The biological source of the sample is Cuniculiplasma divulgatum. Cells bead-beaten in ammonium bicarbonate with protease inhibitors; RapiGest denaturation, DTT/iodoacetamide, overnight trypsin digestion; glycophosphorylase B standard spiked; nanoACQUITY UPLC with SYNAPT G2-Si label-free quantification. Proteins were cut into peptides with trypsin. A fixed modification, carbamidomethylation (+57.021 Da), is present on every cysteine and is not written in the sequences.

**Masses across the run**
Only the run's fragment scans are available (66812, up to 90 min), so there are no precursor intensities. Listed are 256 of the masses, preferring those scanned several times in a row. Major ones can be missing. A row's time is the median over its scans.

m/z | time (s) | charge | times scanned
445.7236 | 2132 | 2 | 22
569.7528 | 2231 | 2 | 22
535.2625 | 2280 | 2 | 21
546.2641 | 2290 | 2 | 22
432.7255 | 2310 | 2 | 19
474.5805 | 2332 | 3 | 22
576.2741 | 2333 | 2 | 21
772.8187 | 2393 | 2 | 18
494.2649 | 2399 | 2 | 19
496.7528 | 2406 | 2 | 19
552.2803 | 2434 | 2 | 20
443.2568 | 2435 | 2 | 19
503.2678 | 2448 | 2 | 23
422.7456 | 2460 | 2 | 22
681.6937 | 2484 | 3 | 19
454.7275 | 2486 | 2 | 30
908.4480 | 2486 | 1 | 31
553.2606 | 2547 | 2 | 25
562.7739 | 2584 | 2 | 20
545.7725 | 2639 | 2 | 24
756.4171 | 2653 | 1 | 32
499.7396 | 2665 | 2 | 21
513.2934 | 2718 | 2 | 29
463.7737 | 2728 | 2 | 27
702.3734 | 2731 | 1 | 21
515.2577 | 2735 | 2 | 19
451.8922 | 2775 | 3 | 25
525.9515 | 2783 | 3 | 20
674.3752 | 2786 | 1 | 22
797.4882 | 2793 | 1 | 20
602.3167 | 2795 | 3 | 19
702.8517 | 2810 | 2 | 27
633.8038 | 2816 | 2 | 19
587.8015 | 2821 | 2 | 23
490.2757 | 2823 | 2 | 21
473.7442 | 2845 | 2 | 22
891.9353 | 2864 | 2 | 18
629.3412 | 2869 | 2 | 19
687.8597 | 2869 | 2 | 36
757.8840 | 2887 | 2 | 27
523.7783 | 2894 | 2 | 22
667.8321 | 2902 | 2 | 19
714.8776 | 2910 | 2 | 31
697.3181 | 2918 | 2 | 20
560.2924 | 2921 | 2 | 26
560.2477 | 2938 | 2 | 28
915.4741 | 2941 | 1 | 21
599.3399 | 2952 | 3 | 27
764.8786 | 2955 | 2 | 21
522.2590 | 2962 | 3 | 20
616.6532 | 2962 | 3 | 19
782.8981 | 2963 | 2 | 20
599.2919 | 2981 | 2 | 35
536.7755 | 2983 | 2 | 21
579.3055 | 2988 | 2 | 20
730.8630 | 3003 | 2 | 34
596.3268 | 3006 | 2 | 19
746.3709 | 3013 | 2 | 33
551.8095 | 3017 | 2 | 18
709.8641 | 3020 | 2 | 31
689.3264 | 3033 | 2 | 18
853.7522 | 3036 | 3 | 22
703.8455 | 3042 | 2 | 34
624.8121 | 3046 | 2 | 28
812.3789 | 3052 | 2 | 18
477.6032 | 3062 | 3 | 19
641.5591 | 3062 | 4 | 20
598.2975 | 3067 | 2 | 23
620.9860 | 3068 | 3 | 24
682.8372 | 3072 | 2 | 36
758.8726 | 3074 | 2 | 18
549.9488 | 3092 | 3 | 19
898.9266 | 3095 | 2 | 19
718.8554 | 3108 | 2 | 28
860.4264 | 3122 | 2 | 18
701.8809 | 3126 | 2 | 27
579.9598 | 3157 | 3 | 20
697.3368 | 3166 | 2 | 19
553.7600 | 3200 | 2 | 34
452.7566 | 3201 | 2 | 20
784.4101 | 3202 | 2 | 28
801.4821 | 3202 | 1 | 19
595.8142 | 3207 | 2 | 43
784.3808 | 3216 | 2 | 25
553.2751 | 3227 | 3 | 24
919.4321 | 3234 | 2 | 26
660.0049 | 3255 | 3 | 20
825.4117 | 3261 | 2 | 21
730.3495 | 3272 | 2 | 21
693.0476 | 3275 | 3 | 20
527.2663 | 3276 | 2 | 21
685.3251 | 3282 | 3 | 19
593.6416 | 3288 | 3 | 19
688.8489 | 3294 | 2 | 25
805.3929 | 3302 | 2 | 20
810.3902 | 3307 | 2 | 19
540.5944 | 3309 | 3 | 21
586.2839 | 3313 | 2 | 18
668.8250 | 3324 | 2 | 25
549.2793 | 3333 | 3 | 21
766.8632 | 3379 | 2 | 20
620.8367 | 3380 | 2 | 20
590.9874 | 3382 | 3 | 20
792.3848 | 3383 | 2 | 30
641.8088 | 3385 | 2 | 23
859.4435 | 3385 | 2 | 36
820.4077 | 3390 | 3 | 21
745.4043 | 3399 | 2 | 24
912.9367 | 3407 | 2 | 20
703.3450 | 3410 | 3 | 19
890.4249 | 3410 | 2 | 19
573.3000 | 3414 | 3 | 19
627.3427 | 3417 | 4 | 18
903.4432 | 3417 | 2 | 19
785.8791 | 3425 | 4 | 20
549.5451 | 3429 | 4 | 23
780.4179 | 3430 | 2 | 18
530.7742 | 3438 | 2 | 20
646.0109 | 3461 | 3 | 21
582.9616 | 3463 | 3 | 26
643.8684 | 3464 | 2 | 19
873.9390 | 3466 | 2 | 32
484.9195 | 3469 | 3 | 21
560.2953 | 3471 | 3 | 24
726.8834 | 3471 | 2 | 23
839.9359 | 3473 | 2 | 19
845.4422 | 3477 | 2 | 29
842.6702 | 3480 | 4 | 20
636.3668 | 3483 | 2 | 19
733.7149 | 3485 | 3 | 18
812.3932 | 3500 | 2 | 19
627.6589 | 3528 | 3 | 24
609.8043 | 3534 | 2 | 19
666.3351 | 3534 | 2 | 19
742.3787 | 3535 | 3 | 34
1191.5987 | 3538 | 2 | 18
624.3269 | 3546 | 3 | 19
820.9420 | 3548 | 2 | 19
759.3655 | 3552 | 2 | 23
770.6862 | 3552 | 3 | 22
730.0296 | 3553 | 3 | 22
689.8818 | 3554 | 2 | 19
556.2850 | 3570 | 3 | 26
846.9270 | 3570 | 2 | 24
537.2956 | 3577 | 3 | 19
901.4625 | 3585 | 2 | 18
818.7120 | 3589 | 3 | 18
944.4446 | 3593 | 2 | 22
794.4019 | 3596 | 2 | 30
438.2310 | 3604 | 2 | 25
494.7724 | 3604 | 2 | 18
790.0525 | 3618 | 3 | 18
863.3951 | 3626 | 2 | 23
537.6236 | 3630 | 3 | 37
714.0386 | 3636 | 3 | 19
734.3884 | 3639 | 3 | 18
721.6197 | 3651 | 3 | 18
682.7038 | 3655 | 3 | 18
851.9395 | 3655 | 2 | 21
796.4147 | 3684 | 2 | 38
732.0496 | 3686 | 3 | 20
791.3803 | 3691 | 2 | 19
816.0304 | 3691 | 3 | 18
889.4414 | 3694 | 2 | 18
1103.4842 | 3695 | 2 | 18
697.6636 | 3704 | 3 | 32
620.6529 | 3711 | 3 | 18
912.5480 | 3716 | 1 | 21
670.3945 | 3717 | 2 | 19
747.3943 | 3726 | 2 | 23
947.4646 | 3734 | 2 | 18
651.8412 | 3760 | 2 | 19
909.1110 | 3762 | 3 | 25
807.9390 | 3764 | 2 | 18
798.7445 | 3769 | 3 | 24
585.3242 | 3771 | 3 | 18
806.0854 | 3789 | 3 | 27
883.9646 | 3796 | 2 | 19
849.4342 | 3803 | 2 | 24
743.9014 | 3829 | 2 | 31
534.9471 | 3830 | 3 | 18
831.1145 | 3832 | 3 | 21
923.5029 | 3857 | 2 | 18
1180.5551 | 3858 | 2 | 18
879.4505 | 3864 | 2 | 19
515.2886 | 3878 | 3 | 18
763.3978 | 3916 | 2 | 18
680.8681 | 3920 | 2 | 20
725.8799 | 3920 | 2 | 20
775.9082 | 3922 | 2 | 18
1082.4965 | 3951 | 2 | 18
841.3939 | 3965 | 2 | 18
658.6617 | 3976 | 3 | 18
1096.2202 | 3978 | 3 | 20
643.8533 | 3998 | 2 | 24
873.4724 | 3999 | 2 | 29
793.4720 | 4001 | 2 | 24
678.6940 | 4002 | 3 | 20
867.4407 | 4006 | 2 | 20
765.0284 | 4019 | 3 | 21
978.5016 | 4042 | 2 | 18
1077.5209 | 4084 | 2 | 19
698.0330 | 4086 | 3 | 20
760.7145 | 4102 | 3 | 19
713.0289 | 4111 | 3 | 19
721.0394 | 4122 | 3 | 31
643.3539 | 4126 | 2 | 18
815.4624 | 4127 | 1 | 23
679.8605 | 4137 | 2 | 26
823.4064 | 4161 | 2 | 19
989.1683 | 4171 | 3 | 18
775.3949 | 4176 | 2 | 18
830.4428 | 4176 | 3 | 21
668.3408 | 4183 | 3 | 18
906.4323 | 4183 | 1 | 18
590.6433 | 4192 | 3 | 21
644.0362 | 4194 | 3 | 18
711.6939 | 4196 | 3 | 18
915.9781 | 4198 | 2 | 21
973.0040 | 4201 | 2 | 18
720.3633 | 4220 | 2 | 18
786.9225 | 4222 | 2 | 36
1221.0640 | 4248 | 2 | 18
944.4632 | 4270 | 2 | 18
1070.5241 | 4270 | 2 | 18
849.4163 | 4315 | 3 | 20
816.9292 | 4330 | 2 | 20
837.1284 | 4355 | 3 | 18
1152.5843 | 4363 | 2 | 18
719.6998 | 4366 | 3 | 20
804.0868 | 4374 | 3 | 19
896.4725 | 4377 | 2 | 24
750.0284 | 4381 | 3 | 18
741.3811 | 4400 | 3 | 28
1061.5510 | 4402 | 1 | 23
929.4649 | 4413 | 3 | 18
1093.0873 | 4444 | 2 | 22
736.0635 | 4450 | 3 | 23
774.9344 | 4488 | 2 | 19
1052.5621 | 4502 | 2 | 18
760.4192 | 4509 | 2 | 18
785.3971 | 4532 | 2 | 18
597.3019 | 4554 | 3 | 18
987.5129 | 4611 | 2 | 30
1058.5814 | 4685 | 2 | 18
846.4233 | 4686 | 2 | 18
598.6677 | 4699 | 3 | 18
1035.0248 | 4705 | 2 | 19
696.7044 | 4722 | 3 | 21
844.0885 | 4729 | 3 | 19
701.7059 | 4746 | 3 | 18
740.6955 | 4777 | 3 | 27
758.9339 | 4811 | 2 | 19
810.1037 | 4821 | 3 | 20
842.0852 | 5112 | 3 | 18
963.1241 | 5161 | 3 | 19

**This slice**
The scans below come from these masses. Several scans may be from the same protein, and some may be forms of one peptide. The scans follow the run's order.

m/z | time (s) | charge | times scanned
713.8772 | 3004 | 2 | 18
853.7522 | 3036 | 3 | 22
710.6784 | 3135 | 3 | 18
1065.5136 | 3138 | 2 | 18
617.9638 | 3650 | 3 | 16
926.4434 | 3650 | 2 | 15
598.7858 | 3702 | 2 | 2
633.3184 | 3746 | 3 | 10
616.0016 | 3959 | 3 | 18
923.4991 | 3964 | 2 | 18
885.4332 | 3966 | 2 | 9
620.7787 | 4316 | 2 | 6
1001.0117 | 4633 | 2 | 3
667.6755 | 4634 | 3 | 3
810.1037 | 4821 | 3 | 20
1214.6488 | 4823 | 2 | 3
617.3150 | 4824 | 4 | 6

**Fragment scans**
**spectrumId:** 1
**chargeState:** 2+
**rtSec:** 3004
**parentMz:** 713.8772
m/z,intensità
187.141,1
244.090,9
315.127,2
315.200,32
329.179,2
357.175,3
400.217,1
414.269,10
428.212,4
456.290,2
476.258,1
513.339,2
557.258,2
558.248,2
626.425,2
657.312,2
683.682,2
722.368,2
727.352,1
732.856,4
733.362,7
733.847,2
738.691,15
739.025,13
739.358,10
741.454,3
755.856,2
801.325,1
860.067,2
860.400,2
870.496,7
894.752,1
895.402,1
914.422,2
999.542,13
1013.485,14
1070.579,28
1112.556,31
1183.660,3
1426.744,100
ID: GGEIAEEDIVVPAK (high)
Assigned peaks:
y3+ 315.200
y4+ 414.269
y5+ 513.339
y6+ 626.425
y7+ 741.454
y8+ 870.496
y9+ 999.542
y10+ 1070.579
y11+ 1183.660
b3+ 244.090
b4+ 357.175
b5+ 428.212
b6+ 557.258
b8+ 801.325
b9+ 914.422
b10+ 1013.485
b11+ 1112.556
a5+ 400.217
prec+ 1426.744

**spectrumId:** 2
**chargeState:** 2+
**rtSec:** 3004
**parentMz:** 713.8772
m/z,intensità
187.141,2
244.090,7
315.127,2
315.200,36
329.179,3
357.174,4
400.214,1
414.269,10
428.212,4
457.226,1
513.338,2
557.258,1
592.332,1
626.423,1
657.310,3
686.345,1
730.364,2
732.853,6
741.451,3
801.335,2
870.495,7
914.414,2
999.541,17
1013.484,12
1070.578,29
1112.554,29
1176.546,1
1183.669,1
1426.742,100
Same precursor as scan 1 and at about the same time. Shared peaks include scan 1's y4+, y5+, y6+, y7+, y8+, y9+, y10+ and y11+.
ID: GGEIAEEDIVVPAK (high)
Assigned peaks:
y3+ 315.200
y4+ 414.269
y5+ 513.338
y6+ 626.423
y7+ 741.451
y8+ 870.495
y9+ 999.541
y10+ 1070.578
y11+ 1183.669
y11++ 592.332
b3+ 244.090
b4+ 357.174
b5+ 428.212
b6+ 557.258
b8+ 801.335
b9+ 914.414
b10+ 1013.484
b11+ 1112.554
prec+ 1426.742

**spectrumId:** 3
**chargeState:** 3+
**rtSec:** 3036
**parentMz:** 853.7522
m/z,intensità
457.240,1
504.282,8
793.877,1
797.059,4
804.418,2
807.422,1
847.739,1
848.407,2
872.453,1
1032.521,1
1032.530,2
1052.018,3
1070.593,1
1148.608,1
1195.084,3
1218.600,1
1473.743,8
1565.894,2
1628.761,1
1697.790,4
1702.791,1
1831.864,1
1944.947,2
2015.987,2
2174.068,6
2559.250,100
ID: AVSQASALQNELEGEPEETKEATK (fairly high)
Assigned peaks:
y9+ 1032.521
y11+ 1218.600
y16+ 1831.864
y17+ 1944.947
y18+ 2015.987
y19++ 1052.018
y20+ 2174.068
y22++ 1195.084
y22+++ 797.059
b5+ 457.240
prec-H2O+++ 847.739
prec+ 2559.250

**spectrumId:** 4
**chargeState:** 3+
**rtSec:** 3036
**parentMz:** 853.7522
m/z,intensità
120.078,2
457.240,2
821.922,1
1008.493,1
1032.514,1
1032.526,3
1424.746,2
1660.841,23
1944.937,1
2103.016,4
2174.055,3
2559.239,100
The same precursor as scan 3 and at about the same time. The peaks in common include scan 3's b5+, y9+, y17+ and y20+.
ID: AVSQASALQNELEGEPEETKEATK (low)
Assigned peaks:
y9+ 1032.526
y17+ 1944.937
y18++ 1008.493
y19+ 2103.016
y20+ 2174.055
b5+ 457.240
prec+ 2559.239

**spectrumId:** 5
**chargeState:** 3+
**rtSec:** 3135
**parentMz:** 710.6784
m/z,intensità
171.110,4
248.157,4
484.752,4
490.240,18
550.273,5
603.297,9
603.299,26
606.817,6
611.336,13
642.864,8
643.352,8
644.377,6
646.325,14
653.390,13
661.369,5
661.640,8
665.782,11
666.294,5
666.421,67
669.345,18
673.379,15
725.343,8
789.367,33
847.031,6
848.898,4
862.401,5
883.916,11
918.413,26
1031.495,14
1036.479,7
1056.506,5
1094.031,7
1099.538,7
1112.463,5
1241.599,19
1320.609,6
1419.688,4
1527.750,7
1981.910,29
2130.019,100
ID: AVSQASALQNELEGEPEETK (fairly high)
Assigned peaks:
y2+ 248.157
y5+ 603.299
y7+ 789.367
y8+ 918.413
y9+ 1031.495
b2+ 171.110
b11+ 1099.538
b15+ 1527.750
prec+ 2130.019

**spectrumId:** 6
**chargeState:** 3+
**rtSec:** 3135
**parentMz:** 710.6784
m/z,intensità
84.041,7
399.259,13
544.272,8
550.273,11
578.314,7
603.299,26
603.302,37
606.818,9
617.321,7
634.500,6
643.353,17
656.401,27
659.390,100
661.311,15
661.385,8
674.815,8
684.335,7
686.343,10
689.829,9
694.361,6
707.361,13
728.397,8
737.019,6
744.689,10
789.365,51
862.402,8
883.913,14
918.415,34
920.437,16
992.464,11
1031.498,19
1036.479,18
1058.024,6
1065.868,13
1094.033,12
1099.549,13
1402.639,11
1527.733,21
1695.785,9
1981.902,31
Same precursor as scan 5 and at about the same time. Recurring here: that scan's b11+, b15+, y5+, y7+, y8+ and y9+.
ID: AVSQASALQNELEGEPEETK (fairly high)
Assigned peaks:
y5+ 603.299
y7+ 789.365
y8+ 918.415
y9+ 1031.498
y12+ 1402.639
b6+ 544.272
b8+ 728.397
b11+ 1099.549
b15+ 1527.733

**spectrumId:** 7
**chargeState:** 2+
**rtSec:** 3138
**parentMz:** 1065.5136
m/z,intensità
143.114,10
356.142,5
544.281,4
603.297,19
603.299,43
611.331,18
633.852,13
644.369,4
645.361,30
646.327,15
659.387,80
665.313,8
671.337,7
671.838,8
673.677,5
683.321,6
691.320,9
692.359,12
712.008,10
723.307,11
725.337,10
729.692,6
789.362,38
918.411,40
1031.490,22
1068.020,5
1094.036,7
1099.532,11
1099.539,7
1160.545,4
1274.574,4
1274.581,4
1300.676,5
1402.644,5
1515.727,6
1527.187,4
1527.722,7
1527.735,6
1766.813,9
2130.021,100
Same neutral mass as scan 5, in a different charge state and at about the same time. The peaks in common include that scan's b11+, b15+, y5+, y7+, y8+ and y9+.
ID: AVSQASALQNELEGEPEETK (fairly high)
Assigned peaks:
y5+ 603.299
y7+ 789.362
y8+ 918.411
y9+ 1031.490
y10+ 1160.545
y11+ 1274.574
y12+ 1402.644
y13+ 1515.727
b6+ 544.281
b11+ 1099.539
b15+ 1527.735
prec+ 2130.021

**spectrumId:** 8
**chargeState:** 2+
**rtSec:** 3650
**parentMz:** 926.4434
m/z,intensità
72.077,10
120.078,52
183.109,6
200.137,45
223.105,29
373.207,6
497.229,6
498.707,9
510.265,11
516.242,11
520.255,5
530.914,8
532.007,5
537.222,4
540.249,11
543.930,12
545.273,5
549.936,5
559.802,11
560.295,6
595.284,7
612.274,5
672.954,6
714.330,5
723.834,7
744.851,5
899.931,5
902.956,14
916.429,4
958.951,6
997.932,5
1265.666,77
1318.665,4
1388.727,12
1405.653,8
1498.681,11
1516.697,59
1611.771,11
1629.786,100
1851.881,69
ID: EEKPKEEDGAAGFGALFG (low)
Assigned peaks:
y2+ 223.105
b15+ 1516.697
b16+ 1629.786
b12-H2O++ 612.274
b14-H2O++ 714.330
b15-H2O+ 1498.681
b16-H2O+ 1611.771
prec+ 1851.881
Imm-F 120.078

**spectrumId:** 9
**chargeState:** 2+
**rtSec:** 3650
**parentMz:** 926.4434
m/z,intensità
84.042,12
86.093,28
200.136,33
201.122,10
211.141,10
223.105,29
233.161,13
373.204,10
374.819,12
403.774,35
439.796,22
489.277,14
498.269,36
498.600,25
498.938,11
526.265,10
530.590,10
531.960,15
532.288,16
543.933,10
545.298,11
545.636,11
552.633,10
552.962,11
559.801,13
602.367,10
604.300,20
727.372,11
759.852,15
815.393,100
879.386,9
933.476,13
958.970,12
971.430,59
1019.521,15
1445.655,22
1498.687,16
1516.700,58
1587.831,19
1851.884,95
ID: EEKPKEEDGAAGFGALFG (low)
Assigned peaks:
y2+ 223.105
b14+ 1445.655
b15+ 1516.700
b16++ 815.393
b15-H2O+ 1498.687
prec+ 1851.884

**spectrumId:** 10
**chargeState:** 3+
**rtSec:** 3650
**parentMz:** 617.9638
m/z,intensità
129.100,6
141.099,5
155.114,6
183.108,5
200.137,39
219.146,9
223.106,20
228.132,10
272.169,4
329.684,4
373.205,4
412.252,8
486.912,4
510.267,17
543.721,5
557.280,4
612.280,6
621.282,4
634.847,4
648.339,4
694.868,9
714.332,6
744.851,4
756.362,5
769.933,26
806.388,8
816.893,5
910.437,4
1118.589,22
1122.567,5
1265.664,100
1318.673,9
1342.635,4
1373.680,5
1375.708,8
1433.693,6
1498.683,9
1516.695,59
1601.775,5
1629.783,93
ID: EEKPKEEDGAAGFGALFG (low)
Assigned peaks:
y2+ 223.106
b12++ 621.282
b15+ 1516.695
b16+ 1629.783
b14-H2O++ 714.332
b15-H2O+ 1498.683
b16-H2O++ 806.388
a16+ 1601.775
prec-NH3+++ 612.280

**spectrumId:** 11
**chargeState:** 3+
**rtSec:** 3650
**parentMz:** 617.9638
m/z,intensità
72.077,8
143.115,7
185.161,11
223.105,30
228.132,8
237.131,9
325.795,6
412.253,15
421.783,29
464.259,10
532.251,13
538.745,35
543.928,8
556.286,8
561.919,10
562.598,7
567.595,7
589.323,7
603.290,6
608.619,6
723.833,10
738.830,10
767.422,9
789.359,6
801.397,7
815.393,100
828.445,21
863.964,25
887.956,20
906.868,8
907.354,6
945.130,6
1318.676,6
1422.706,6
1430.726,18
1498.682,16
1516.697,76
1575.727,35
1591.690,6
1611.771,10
ID: EEKPKEEDGAAGFGALFG (low)
Assigned peaks:
y2+ 223.105
y5+ 464.259
b15+ 1516.697
b16++ 815.393
b15-H2O+ 1498.682
b16-H2O+ 1611.771

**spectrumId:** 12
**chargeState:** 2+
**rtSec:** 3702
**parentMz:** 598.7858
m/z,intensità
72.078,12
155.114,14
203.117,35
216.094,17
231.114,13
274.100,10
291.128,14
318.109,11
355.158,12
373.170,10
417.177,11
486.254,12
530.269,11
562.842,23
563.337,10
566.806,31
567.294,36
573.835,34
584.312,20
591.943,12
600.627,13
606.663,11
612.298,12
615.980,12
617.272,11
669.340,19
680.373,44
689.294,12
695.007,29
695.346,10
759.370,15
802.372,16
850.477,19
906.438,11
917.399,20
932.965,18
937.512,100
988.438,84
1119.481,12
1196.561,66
ID: VMADIASAFSQG (medium)
Assigned peaks:
y3+ 291.128
b2+ 231.114
b4+ 417.177
b5+ 530.269
b8+ 759.370
b9+ 906.438
y3-NH3+ 274.100
a2+ 203.117
prec+ 1196.561

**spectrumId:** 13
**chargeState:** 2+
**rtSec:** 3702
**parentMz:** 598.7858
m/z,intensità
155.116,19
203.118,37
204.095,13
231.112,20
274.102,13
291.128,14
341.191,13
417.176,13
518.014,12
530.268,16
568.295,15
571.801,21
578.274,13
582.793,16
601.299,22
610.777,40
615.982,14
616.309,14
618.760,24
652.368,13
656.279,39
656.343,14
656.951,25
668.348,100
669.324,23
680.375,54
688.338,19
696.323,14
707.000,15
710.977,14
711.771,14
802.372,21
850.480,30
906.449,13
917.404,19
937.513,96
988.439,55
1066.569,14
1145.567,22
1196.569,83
ID: VMADIASAFSQG (high)
Assigned peaks:
y2+ 204.095
y3+ 291.128
b2+ 231.112
b4+ 417.176
b5+ 530.268
b6+ 601.299
b7+ 688.338
b9+ 906.449
y3-NH3+ 274.102
a2+ 203.118

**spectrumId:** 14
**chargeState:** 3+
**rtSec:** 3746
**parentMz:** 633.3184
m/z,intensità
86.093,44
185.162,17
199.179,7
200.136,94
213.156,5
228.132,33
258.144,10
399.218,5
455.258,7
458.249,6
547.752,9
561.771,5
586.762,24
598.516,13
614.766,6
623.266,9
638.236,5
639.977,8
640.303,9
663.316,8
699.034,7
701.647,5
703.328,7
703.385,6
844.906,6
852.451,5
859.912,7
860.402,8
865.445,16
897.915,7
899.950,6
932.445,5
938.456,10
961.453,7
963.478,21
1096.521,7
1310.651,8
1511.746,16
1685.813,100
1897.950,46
ID: VIGGNFTIDEFDDISKK (fairly high)
Assigned peaks:
y7+ 852.451
y9+ 1096.521
y11+ 1310.651
y15+ 1685.813
y16++ 899.950
y8-H2O+ 963.478

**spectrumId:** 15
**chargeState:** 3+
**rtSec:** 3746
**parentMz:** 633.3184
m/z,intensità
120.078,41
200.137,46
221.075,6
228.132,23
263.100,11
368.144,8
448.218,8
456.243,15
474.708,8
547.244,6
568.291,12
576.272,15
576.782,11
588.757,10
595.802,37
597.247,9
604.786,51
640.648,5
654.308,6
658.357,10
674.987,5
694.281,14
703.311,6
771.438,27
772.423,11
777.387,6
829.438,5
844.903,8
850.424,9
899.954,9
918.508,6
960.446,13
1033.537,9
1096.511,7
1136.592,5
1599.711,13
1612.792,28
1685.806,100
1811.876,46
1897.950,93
Same precursor as scan 14 and at about the same time. The peaks in common include that scan's y9+, y15+ and y16++.
ID: VIGGNFTIDEFDDISKK (low)
Assigned peaks:
y9+ 1096.511
y15+ 1685.806
y16++ 899.954
y13-H2O++ 777.387
prec+ 1897.950
int. IGG 228.132
Imm-F 120.078

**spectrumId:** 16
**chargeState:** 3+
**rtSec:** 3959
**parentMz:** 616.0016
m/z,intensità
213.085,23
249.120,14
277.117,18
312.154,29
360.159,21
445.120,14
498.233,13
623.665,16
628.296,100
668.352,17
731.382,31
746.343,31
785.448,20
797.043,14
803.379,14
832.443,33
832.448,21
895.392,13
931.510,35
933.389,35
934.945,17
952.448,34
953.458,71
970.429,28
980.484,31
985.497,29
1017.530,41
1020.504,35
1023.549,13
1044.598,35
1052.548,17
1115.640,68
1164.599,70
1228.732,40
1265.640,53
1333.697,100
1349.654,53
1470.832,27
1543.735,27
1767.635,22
ID: EFVGGQIALVTTLDSPAK (fairly high)
Assigned peaks:
y8+ 832.443
y9+ 931.510
y10+ 1044.598
y11+ 1115.640
y12+ 1228.732
y15+ 1470.832
y16++ 785.448
b2+ 277.117
b7+ 731.382
a2+ 249.120

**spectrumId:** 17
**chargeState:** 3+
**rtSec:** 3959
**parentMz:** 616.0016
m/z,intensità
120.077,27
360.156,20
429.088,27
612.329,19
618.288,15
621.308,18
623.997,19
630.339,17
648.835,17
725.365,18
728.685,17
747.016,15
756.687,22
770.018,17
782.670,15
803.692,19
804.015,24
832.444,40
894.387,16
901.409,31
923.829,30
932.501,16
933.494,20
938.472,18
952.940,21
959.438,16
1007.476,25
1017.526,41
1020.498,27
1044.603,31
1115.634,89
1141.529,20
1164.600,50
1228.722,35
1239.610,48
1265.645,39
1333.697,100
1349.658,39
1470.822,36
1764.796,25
Same precursor as scan 16 and at about the same time. The peaks in common include that scan's y8+, y10+, y11+, y12+ and y15+.
ID: EFVGGQIALVTTLDSPAK (fairly high)
Assigned peaks:
y6+ 630.339
y8+ 832.444
y10+ 1044.603
y11+ 1115.634
y12+ 1228.722
y15+ 1470.822
b6+ 618.288
y6-H2O+ 612.329

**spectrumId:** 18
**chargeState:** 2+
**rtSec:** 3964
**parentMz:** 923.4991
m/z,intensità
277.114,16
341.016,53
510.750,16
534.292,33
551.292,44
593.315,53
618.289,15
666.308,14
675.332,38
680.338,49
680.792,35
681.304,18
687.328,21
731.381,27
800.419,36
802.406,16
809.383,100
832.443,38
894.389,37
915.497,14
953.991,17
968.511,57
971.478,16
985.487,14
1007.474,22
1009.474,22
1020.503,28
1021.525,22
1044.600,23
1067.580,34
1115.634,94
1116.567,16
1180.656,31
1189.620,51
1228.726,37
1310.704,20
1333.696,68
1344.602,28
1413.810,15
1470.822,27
The same neutral mass as scan 16, at another charge and at about the same time. The peaks in common include that scan's b2+, b7+, y8+, y10+, y11+, y12+ and y15+.
ID: EFVGGQIALVTTLDSPAK (fairly high)
Assigned peaks:
y8+ 832.443
y10+ 1044.600
y11+ 1115.634
y12+ 1228.726
y14+ 1413.810
y15+ 1470.822
b2+ 277.114
b6+ 618.289
b7+ 731.381
b8+ 802.406
b9+ 915.497

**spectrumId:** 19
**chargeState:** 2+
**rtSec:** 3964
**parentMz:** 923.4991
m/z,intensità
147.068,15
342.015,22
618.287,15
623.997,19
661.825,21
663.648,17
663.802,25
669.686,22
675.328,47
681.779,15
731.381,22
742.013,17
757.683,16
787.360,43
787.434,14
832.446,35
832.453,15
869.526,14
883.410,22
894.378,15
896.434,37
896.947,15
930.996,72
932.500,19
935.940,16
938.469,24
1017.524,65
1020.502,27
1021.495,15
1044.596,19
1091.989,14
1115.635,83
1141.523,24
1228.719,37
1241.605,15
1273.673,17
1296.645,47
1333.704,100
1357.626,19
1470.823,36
The same precursor as scan 18 and at about the same time. Recurring here: scan 18's b6+, b7+, y8+, y10+, y11+, y12+ and y15+.
ID: EFVGGQIALVTTLDSPAK (fairly high)
Assigned peaks:
y8+ 832.446
y10+ 1044.596
y11+ 1115.635
y12+ 1228.719
y15+ 1470.823
b6+ 618.287
b7+ 731.381

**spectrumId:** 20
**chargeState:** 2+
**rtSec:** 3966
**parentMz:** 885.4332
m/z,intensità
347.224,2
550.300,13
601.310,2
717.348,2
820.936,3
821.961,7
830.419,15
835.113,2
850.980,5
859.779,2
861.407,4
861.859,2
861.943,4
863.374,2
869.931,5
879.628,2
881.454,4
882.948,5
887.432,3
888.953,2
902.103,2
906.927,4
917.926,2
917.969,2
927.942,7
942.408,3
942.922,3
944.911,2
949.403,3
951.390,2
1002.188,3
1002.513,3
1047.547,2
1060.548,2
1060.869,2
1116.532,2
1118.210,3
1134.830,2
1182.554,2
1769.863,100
ID: VIGGNFTIDEFDDISK (low)
Assigned peaks:
y3+ 347.224
y10+ 1182.554
y8-NH3+ 951.390
prec+ 1769.863

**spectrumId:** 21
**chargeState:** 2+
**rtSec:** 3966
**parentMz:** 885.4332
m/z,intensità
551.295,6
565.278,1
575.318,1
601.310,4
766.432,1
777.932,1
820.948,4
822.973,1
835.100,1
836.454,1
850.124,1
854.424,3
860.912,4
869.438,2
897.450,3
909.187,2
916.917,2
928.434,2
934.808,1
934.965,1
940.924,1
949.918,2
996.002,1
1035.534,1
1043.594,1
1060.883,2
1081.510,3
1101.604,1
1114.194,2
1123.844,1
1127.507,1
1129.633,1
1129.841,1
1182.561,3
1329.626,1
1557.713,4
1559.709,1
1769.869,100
ID: VIGGNFTIDEFDDISK (fairly high)
Assigned peaks:
y9+ 1081.510
y10+ 1182.561
y11+ 1329.626
y14+ 1557.713
prec+ 1769.869

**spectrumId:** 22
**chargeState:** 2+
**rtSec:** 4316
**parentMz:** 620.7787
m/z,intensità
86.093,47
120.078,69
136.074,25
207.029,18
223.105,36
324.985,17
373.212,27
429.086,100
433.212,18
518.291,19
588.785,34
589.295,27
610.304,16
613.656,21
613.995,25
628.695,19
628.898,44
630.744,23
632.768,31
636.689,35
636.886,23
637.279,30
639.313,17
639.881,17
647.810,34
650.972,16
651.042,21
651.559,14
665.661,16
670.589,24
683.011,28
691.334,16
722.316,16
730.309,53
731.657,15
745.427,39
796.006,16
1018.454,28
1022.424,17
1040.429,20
ID: EEDGAAGFGALFG (low)
Assigned peaks:
y2+ 223.105
b11+ 1018.454

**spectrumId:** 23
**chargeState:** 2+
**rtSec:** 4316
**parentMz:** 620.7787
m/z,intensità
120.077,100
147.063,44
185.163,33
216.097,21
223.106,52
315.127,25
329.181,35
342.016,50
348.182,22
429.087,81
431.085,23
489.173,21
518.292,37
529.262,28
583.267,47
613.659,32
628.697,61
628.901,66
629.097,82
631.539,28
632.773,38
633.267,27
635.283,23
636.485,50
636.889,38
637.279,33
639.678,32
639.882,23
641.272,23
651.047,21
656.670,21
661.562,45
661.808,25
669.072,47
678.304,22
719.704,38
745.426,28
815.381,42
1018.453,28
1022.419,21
ID: EEDGAAGFGALFG (low)
Assigned peaks:
y2+ 223.106
b11+ 1018.453

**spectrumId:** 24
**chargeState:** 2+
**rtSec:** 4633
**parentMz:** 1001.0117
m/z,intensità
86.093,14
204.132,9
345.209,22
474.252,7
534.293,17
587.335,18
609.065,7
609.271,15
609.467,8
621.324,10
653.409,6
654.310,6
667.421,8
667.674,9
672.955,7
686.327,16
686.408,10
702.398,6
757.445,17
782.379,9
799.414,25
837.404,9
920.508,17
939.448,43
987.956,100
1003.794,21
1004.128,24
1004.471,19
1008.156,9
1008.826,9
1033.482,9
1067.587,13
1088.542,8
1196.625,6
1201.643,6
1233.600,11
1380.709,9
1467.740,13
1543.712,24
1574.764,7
ID: VDLVDHIASTISESPVTAF (low)
Assigned peaks:
y5+ 534.293
y6+ 621.324
y8+ 837.404
y15+ 1574.764
b13+ 1380.709
b14+ 1467.740

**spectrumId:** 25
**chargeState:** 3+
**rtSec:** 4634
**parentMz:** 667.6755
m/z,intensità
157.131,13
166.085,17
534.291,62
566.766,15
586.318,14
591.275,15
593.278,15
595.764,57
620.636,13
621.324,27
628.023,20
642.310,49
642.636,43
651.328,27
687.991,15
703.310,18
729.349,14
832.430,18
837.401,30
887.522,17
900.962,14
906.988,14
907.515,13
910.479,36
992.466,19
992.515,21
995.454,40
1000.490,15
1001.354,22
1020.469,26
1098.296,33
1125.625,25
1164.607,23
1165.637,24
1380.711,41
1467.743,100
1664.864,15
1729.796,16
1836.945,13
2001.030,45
ID: VDLVDHIASTISESPVTAF (low)
Assigned peaks:
y1+ 166.085
y5+ 534.291
y6+ 621.324
y8+ 837.401
b11+ 1164.607
b13+ 1380.711
b14+ 1467.743
b16++ 832.430
prec+ 2001.030

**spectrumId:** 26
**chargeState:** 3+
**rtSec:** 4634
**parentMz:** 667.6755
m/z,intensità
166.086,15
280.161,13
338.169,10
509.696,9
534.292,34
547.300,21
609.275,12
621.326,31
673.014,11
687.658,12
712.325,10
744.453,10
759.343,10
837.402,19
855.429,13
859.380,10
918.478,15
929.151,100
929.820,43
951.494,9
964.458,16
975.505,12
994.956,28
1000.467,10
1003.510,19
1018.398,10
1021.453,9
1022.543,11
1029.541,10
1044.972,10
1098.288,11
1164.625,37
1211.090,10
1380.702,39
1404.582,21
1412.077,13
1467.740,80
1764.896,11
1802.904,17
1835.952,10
ID: VDLVDHIASTISESPVTAF (fairly high)
Assigned peaks:
y1+ 166.086
y3+ 338.169
y5+ 534.292
y6+ 621.326
y8+ 837.402
y18++ 951.494
b11+ 1164.625
b13+ 1380.702
b14+ 1467.740
b17+ 1764.896
b18+ 1835.952
b18++ 918.478

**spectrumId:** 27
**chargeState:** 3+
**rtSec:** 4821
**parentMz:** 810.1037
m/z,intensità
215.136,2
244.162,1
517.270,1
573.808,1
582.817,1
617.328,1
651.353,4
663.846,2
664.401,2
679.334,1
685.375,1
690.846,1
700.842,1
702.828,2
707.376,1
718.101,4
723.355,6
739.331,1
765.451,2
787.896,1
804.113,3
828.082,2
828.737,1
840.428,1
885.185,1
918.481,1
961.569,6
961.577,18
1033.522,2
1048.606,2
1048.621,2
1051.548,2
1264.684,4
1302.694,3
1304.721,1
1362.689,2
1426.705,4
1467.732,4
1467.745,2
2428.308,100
Relative to scan 26, this peptide measures about 427.28 Da heavier. Shared peaks include that scan's b14+ and b18++. Shifted by that mass: scan 26's y3+ to 765.451 (y7+ here), y5+ to 961.569 (y9+ here), y6+ to 1048.606 (y10+ here), y8+ to 1264.684 (y12+ here).
ID: VDLVDHIASTISESPVTAFVSIK (fairly high)
Assigned peaks:
y6+ 664.401
y7+ 765.451
y9+ 961.569
y10+ 1048.606
y12+ 1264.684
b6+ 679.334
b10+ 1051.548
b11++ 582.817
b13++ 690.846
b14+ 1467.732
b18++ 918.481
y4-NH3++ 215.136
b10-H2O+ 1033.522
b10-H2O++ 517.270
b11-H2O++ 573.808
b12-H2O++ 617.328
b13-H2O+ 1362.689
prec-H2O+++ 804.113
prec+ 2428.308

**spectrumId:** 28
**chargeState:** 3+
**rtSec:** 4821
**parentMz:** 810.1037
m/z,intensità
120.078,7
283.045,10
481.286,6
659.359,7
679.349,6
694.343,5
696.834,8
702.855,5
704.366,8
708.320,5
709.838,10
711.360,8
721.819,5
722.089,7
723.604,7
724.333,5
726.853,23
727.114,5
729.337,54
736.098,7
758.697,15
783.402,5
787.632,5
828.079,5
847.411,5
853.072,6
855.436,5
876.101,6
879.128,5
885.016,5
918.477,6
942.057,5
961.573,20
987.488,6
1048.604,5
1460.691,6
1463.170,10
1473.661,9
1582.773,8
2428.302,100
The same precursor as scan 27 and at about the same time. Shared peaks include that scan's b6+, b18++, y9+ and y10+.
ID: VDLVDHIASTISESPVTAFVSIK (low)
Assigned peaks:
y9+ 961.573
y9++ 481.286
y10+ 1048.604
b6+ 679.349
b18++ 918.477
prec+ 2428.302

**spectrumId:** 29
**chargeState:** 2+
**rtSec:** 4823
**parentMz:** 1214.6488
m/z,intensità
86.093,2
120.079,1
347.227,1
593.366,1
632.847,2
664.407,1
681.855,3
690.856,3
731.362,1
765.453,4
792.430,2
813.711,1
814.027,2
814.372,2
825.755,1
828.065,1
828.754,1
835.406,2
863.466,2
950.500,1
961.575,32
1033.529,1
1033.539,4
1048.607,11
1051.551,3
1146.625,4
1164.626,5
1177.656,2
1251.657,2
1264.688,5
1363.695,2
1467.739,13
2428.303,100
The same neutral mass as scan 27, in a different charge state and at about the same time. Recurring here: scan 27's b10+, b13++, b14+, y6+, y7+, y9+, y10+ and y12+.
ID: VDLVDHIASTISESPVTAFVSIK (high)
Assigned peaks:
y3+ 347.227
y5+ 593.366
y6+ 664.407
y7+ 765.453
y9+ 961.575
y10+ 1048.607
y11+ 1177.656
y12+ 1264.688
y12++ 632.847
b7+ 792.430
b8+ 863.466
b9+ 950.500
b10+ 1051.551
b11+ 1164.626
b12+ 1251.657
b13++ 690.856
b14+ 1467.739
b10-H2O+ 1033.529
b11-H2O+ 1146.625
b13-H2O++ 681.855
prec+ 2428.303
Imm-F 120.079

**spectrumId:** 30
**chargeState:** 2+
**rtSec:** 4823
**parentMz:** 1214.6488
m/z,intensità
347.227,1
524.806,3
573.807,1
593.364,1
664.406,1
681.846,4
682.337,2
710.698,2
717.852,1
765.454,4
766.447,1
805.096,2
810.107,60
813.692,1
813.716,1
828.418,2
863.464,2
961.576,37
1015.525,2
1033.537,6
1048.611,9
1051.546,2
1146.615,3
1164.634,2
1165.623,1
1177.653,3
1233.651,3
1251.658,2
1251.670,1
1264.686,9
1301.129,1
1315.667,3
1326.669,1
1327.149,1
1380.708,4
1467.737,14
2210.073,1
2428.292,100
The same precursor as scan 29 and at about the same time. Shared peaks include scan 29's y3+, y5+, y6+, y7+, y9+, y10+, y11+ and y12+.
ID: VDLVDHIASTISESPVTAFVSIK (fairly high)
Assigned peaks:
y3+ 347.227
y5+ 593.364
y6+ 664.406
y7+ 765.454
y9+ 961.576
y10+ 1048.611
y11+ 1177.653
y12+ 1264.686
b8+ 863.464
b10+ 1051.546
b11+ 1164.634
b12+ 1251.658
b13+ 1380.708
b14+ 1467.737
b10-H2O+ 1033.537
b11-H2O+ 1146.615
b11-H2O++ 573.807
b12-H2O+ 1233.651
b13-H2O++ 681.846
prec+ 2428.292

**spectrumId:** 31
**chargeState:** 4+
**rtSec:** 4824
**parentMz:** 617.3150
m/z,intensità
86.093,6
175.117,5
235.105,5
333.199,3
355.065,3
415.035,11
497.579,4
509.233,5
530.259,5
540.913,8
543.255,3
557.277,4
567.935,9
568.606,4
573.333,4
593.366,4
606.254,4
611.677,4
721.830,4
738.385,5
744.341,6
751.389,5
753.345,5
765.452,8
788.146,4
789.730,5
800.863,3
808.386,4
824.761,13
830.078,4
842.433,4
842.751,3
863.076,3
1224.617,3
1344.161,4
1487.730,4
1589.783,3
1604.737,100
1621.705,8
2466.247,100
ID: VDLVDHIASTISESPVTAFVSIK and a calcium ion in place of two protons (+37.947 Da), position not fixed by the fragments (low)
Assigned peaks:
y5+ 593.366
y7+ 765.452
y21+++ 751.389
y22+++ 789.730
b14++ 753.345
b14-H2O++ 744.341
prec+ 2466.247

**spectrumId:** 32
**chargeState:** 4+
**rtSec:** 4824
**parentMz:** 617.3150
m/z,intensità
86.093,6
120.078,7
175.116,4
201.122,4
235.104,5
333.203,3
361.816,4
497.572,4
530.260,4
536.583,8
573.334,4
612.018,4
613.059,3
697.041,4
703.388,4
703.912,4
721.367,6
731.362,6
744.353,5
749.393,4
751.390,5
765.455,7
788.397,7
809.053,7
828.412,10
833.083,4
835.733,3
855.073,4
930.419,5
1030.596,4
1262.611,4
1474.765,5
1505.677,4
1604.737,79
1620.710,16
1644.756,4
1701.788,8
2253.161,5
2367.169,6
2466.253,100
ID: no peptide assigned

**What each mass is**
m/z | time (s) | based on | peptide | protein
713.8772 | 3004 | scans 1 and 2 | GGEIAEEDIVVPAK | rpl10
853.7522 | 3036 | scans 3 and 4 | AVSQASALQNELEGEPEETKEATK | rpl10
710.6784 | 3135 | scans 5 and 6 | AVSQASALQNELEGEPEETK | rpl10
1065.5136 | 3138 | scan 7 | AVSQASALQNELEGEPEETK | rpl10
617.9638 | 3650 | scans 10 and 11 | EEKPKEEDGAAGFGALFG (uncertain) | rpl10, if the peptide is right
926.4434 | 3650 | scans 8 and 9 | EEKPKEEDGAAGFGALFG (uncertain) | rpl10, if the peptide is right
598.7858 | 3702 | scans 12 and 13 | VMADIASAFSQG | rpl10
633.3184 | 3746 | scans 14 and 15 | VIGGNFTIDEFDDISKK | ftsZ
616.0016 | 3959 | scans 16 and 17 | EFVGGQIALVTTLDSPAK | rpl10
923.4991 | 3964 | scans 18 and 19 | EFVGGQIALVTTLDSPAK | rpl10
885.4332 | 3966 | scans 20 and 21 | VIGGNFTIDEFDDISK | ftsZ
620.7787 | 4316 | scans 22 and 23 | EEDGAAGFGALFG (uncertain) | rpl10, if the peptide is right
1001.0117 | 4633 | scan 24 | VDLVDHIASTISESPVTAF (uncertain) | rpl10, if the peptide is right
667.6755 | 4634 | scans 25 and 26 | VDLVDHIASTISESPVTAF | rpl10
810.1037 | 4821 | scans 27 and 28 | VDLVDHIASTISESPVTAFVSIK | rpl10
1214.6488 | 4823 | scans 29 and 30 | VDLVDHIASTISESPVTAFVSIK | rpl10
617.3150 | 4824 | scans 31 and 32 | VDLVDHIASTISESPVTAFVSIK with a calcium ion in place of two protons (+37.947 Da); the site is not settled (only a guess) | rpl10, if the peptide is right

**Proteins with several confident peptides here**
- Scans 1, 2, 3, 5, 6, 7, 13, 16, 17, 18, 19, 26, 27, 29 and 30: 7 peptides of Large ribosomal subunit protein uL10 (rpl10, A0A1N5SI66). These scans cover residues 9-31, 76-93, 109-122, 208-219 and 267-290 of its 308 residues. Scans 4, 8, 9, 10, 11, 12, 22, 23, 24, 25, 28 and 31 may belong here too.
- Scans 14 and 21: 2 peptides of Cell division protein FtsZ (ftsZ, A0A1N5WRX8). These scans cover residues 277-293 of its 354 residues. Scans 15 and 20 may belong here too.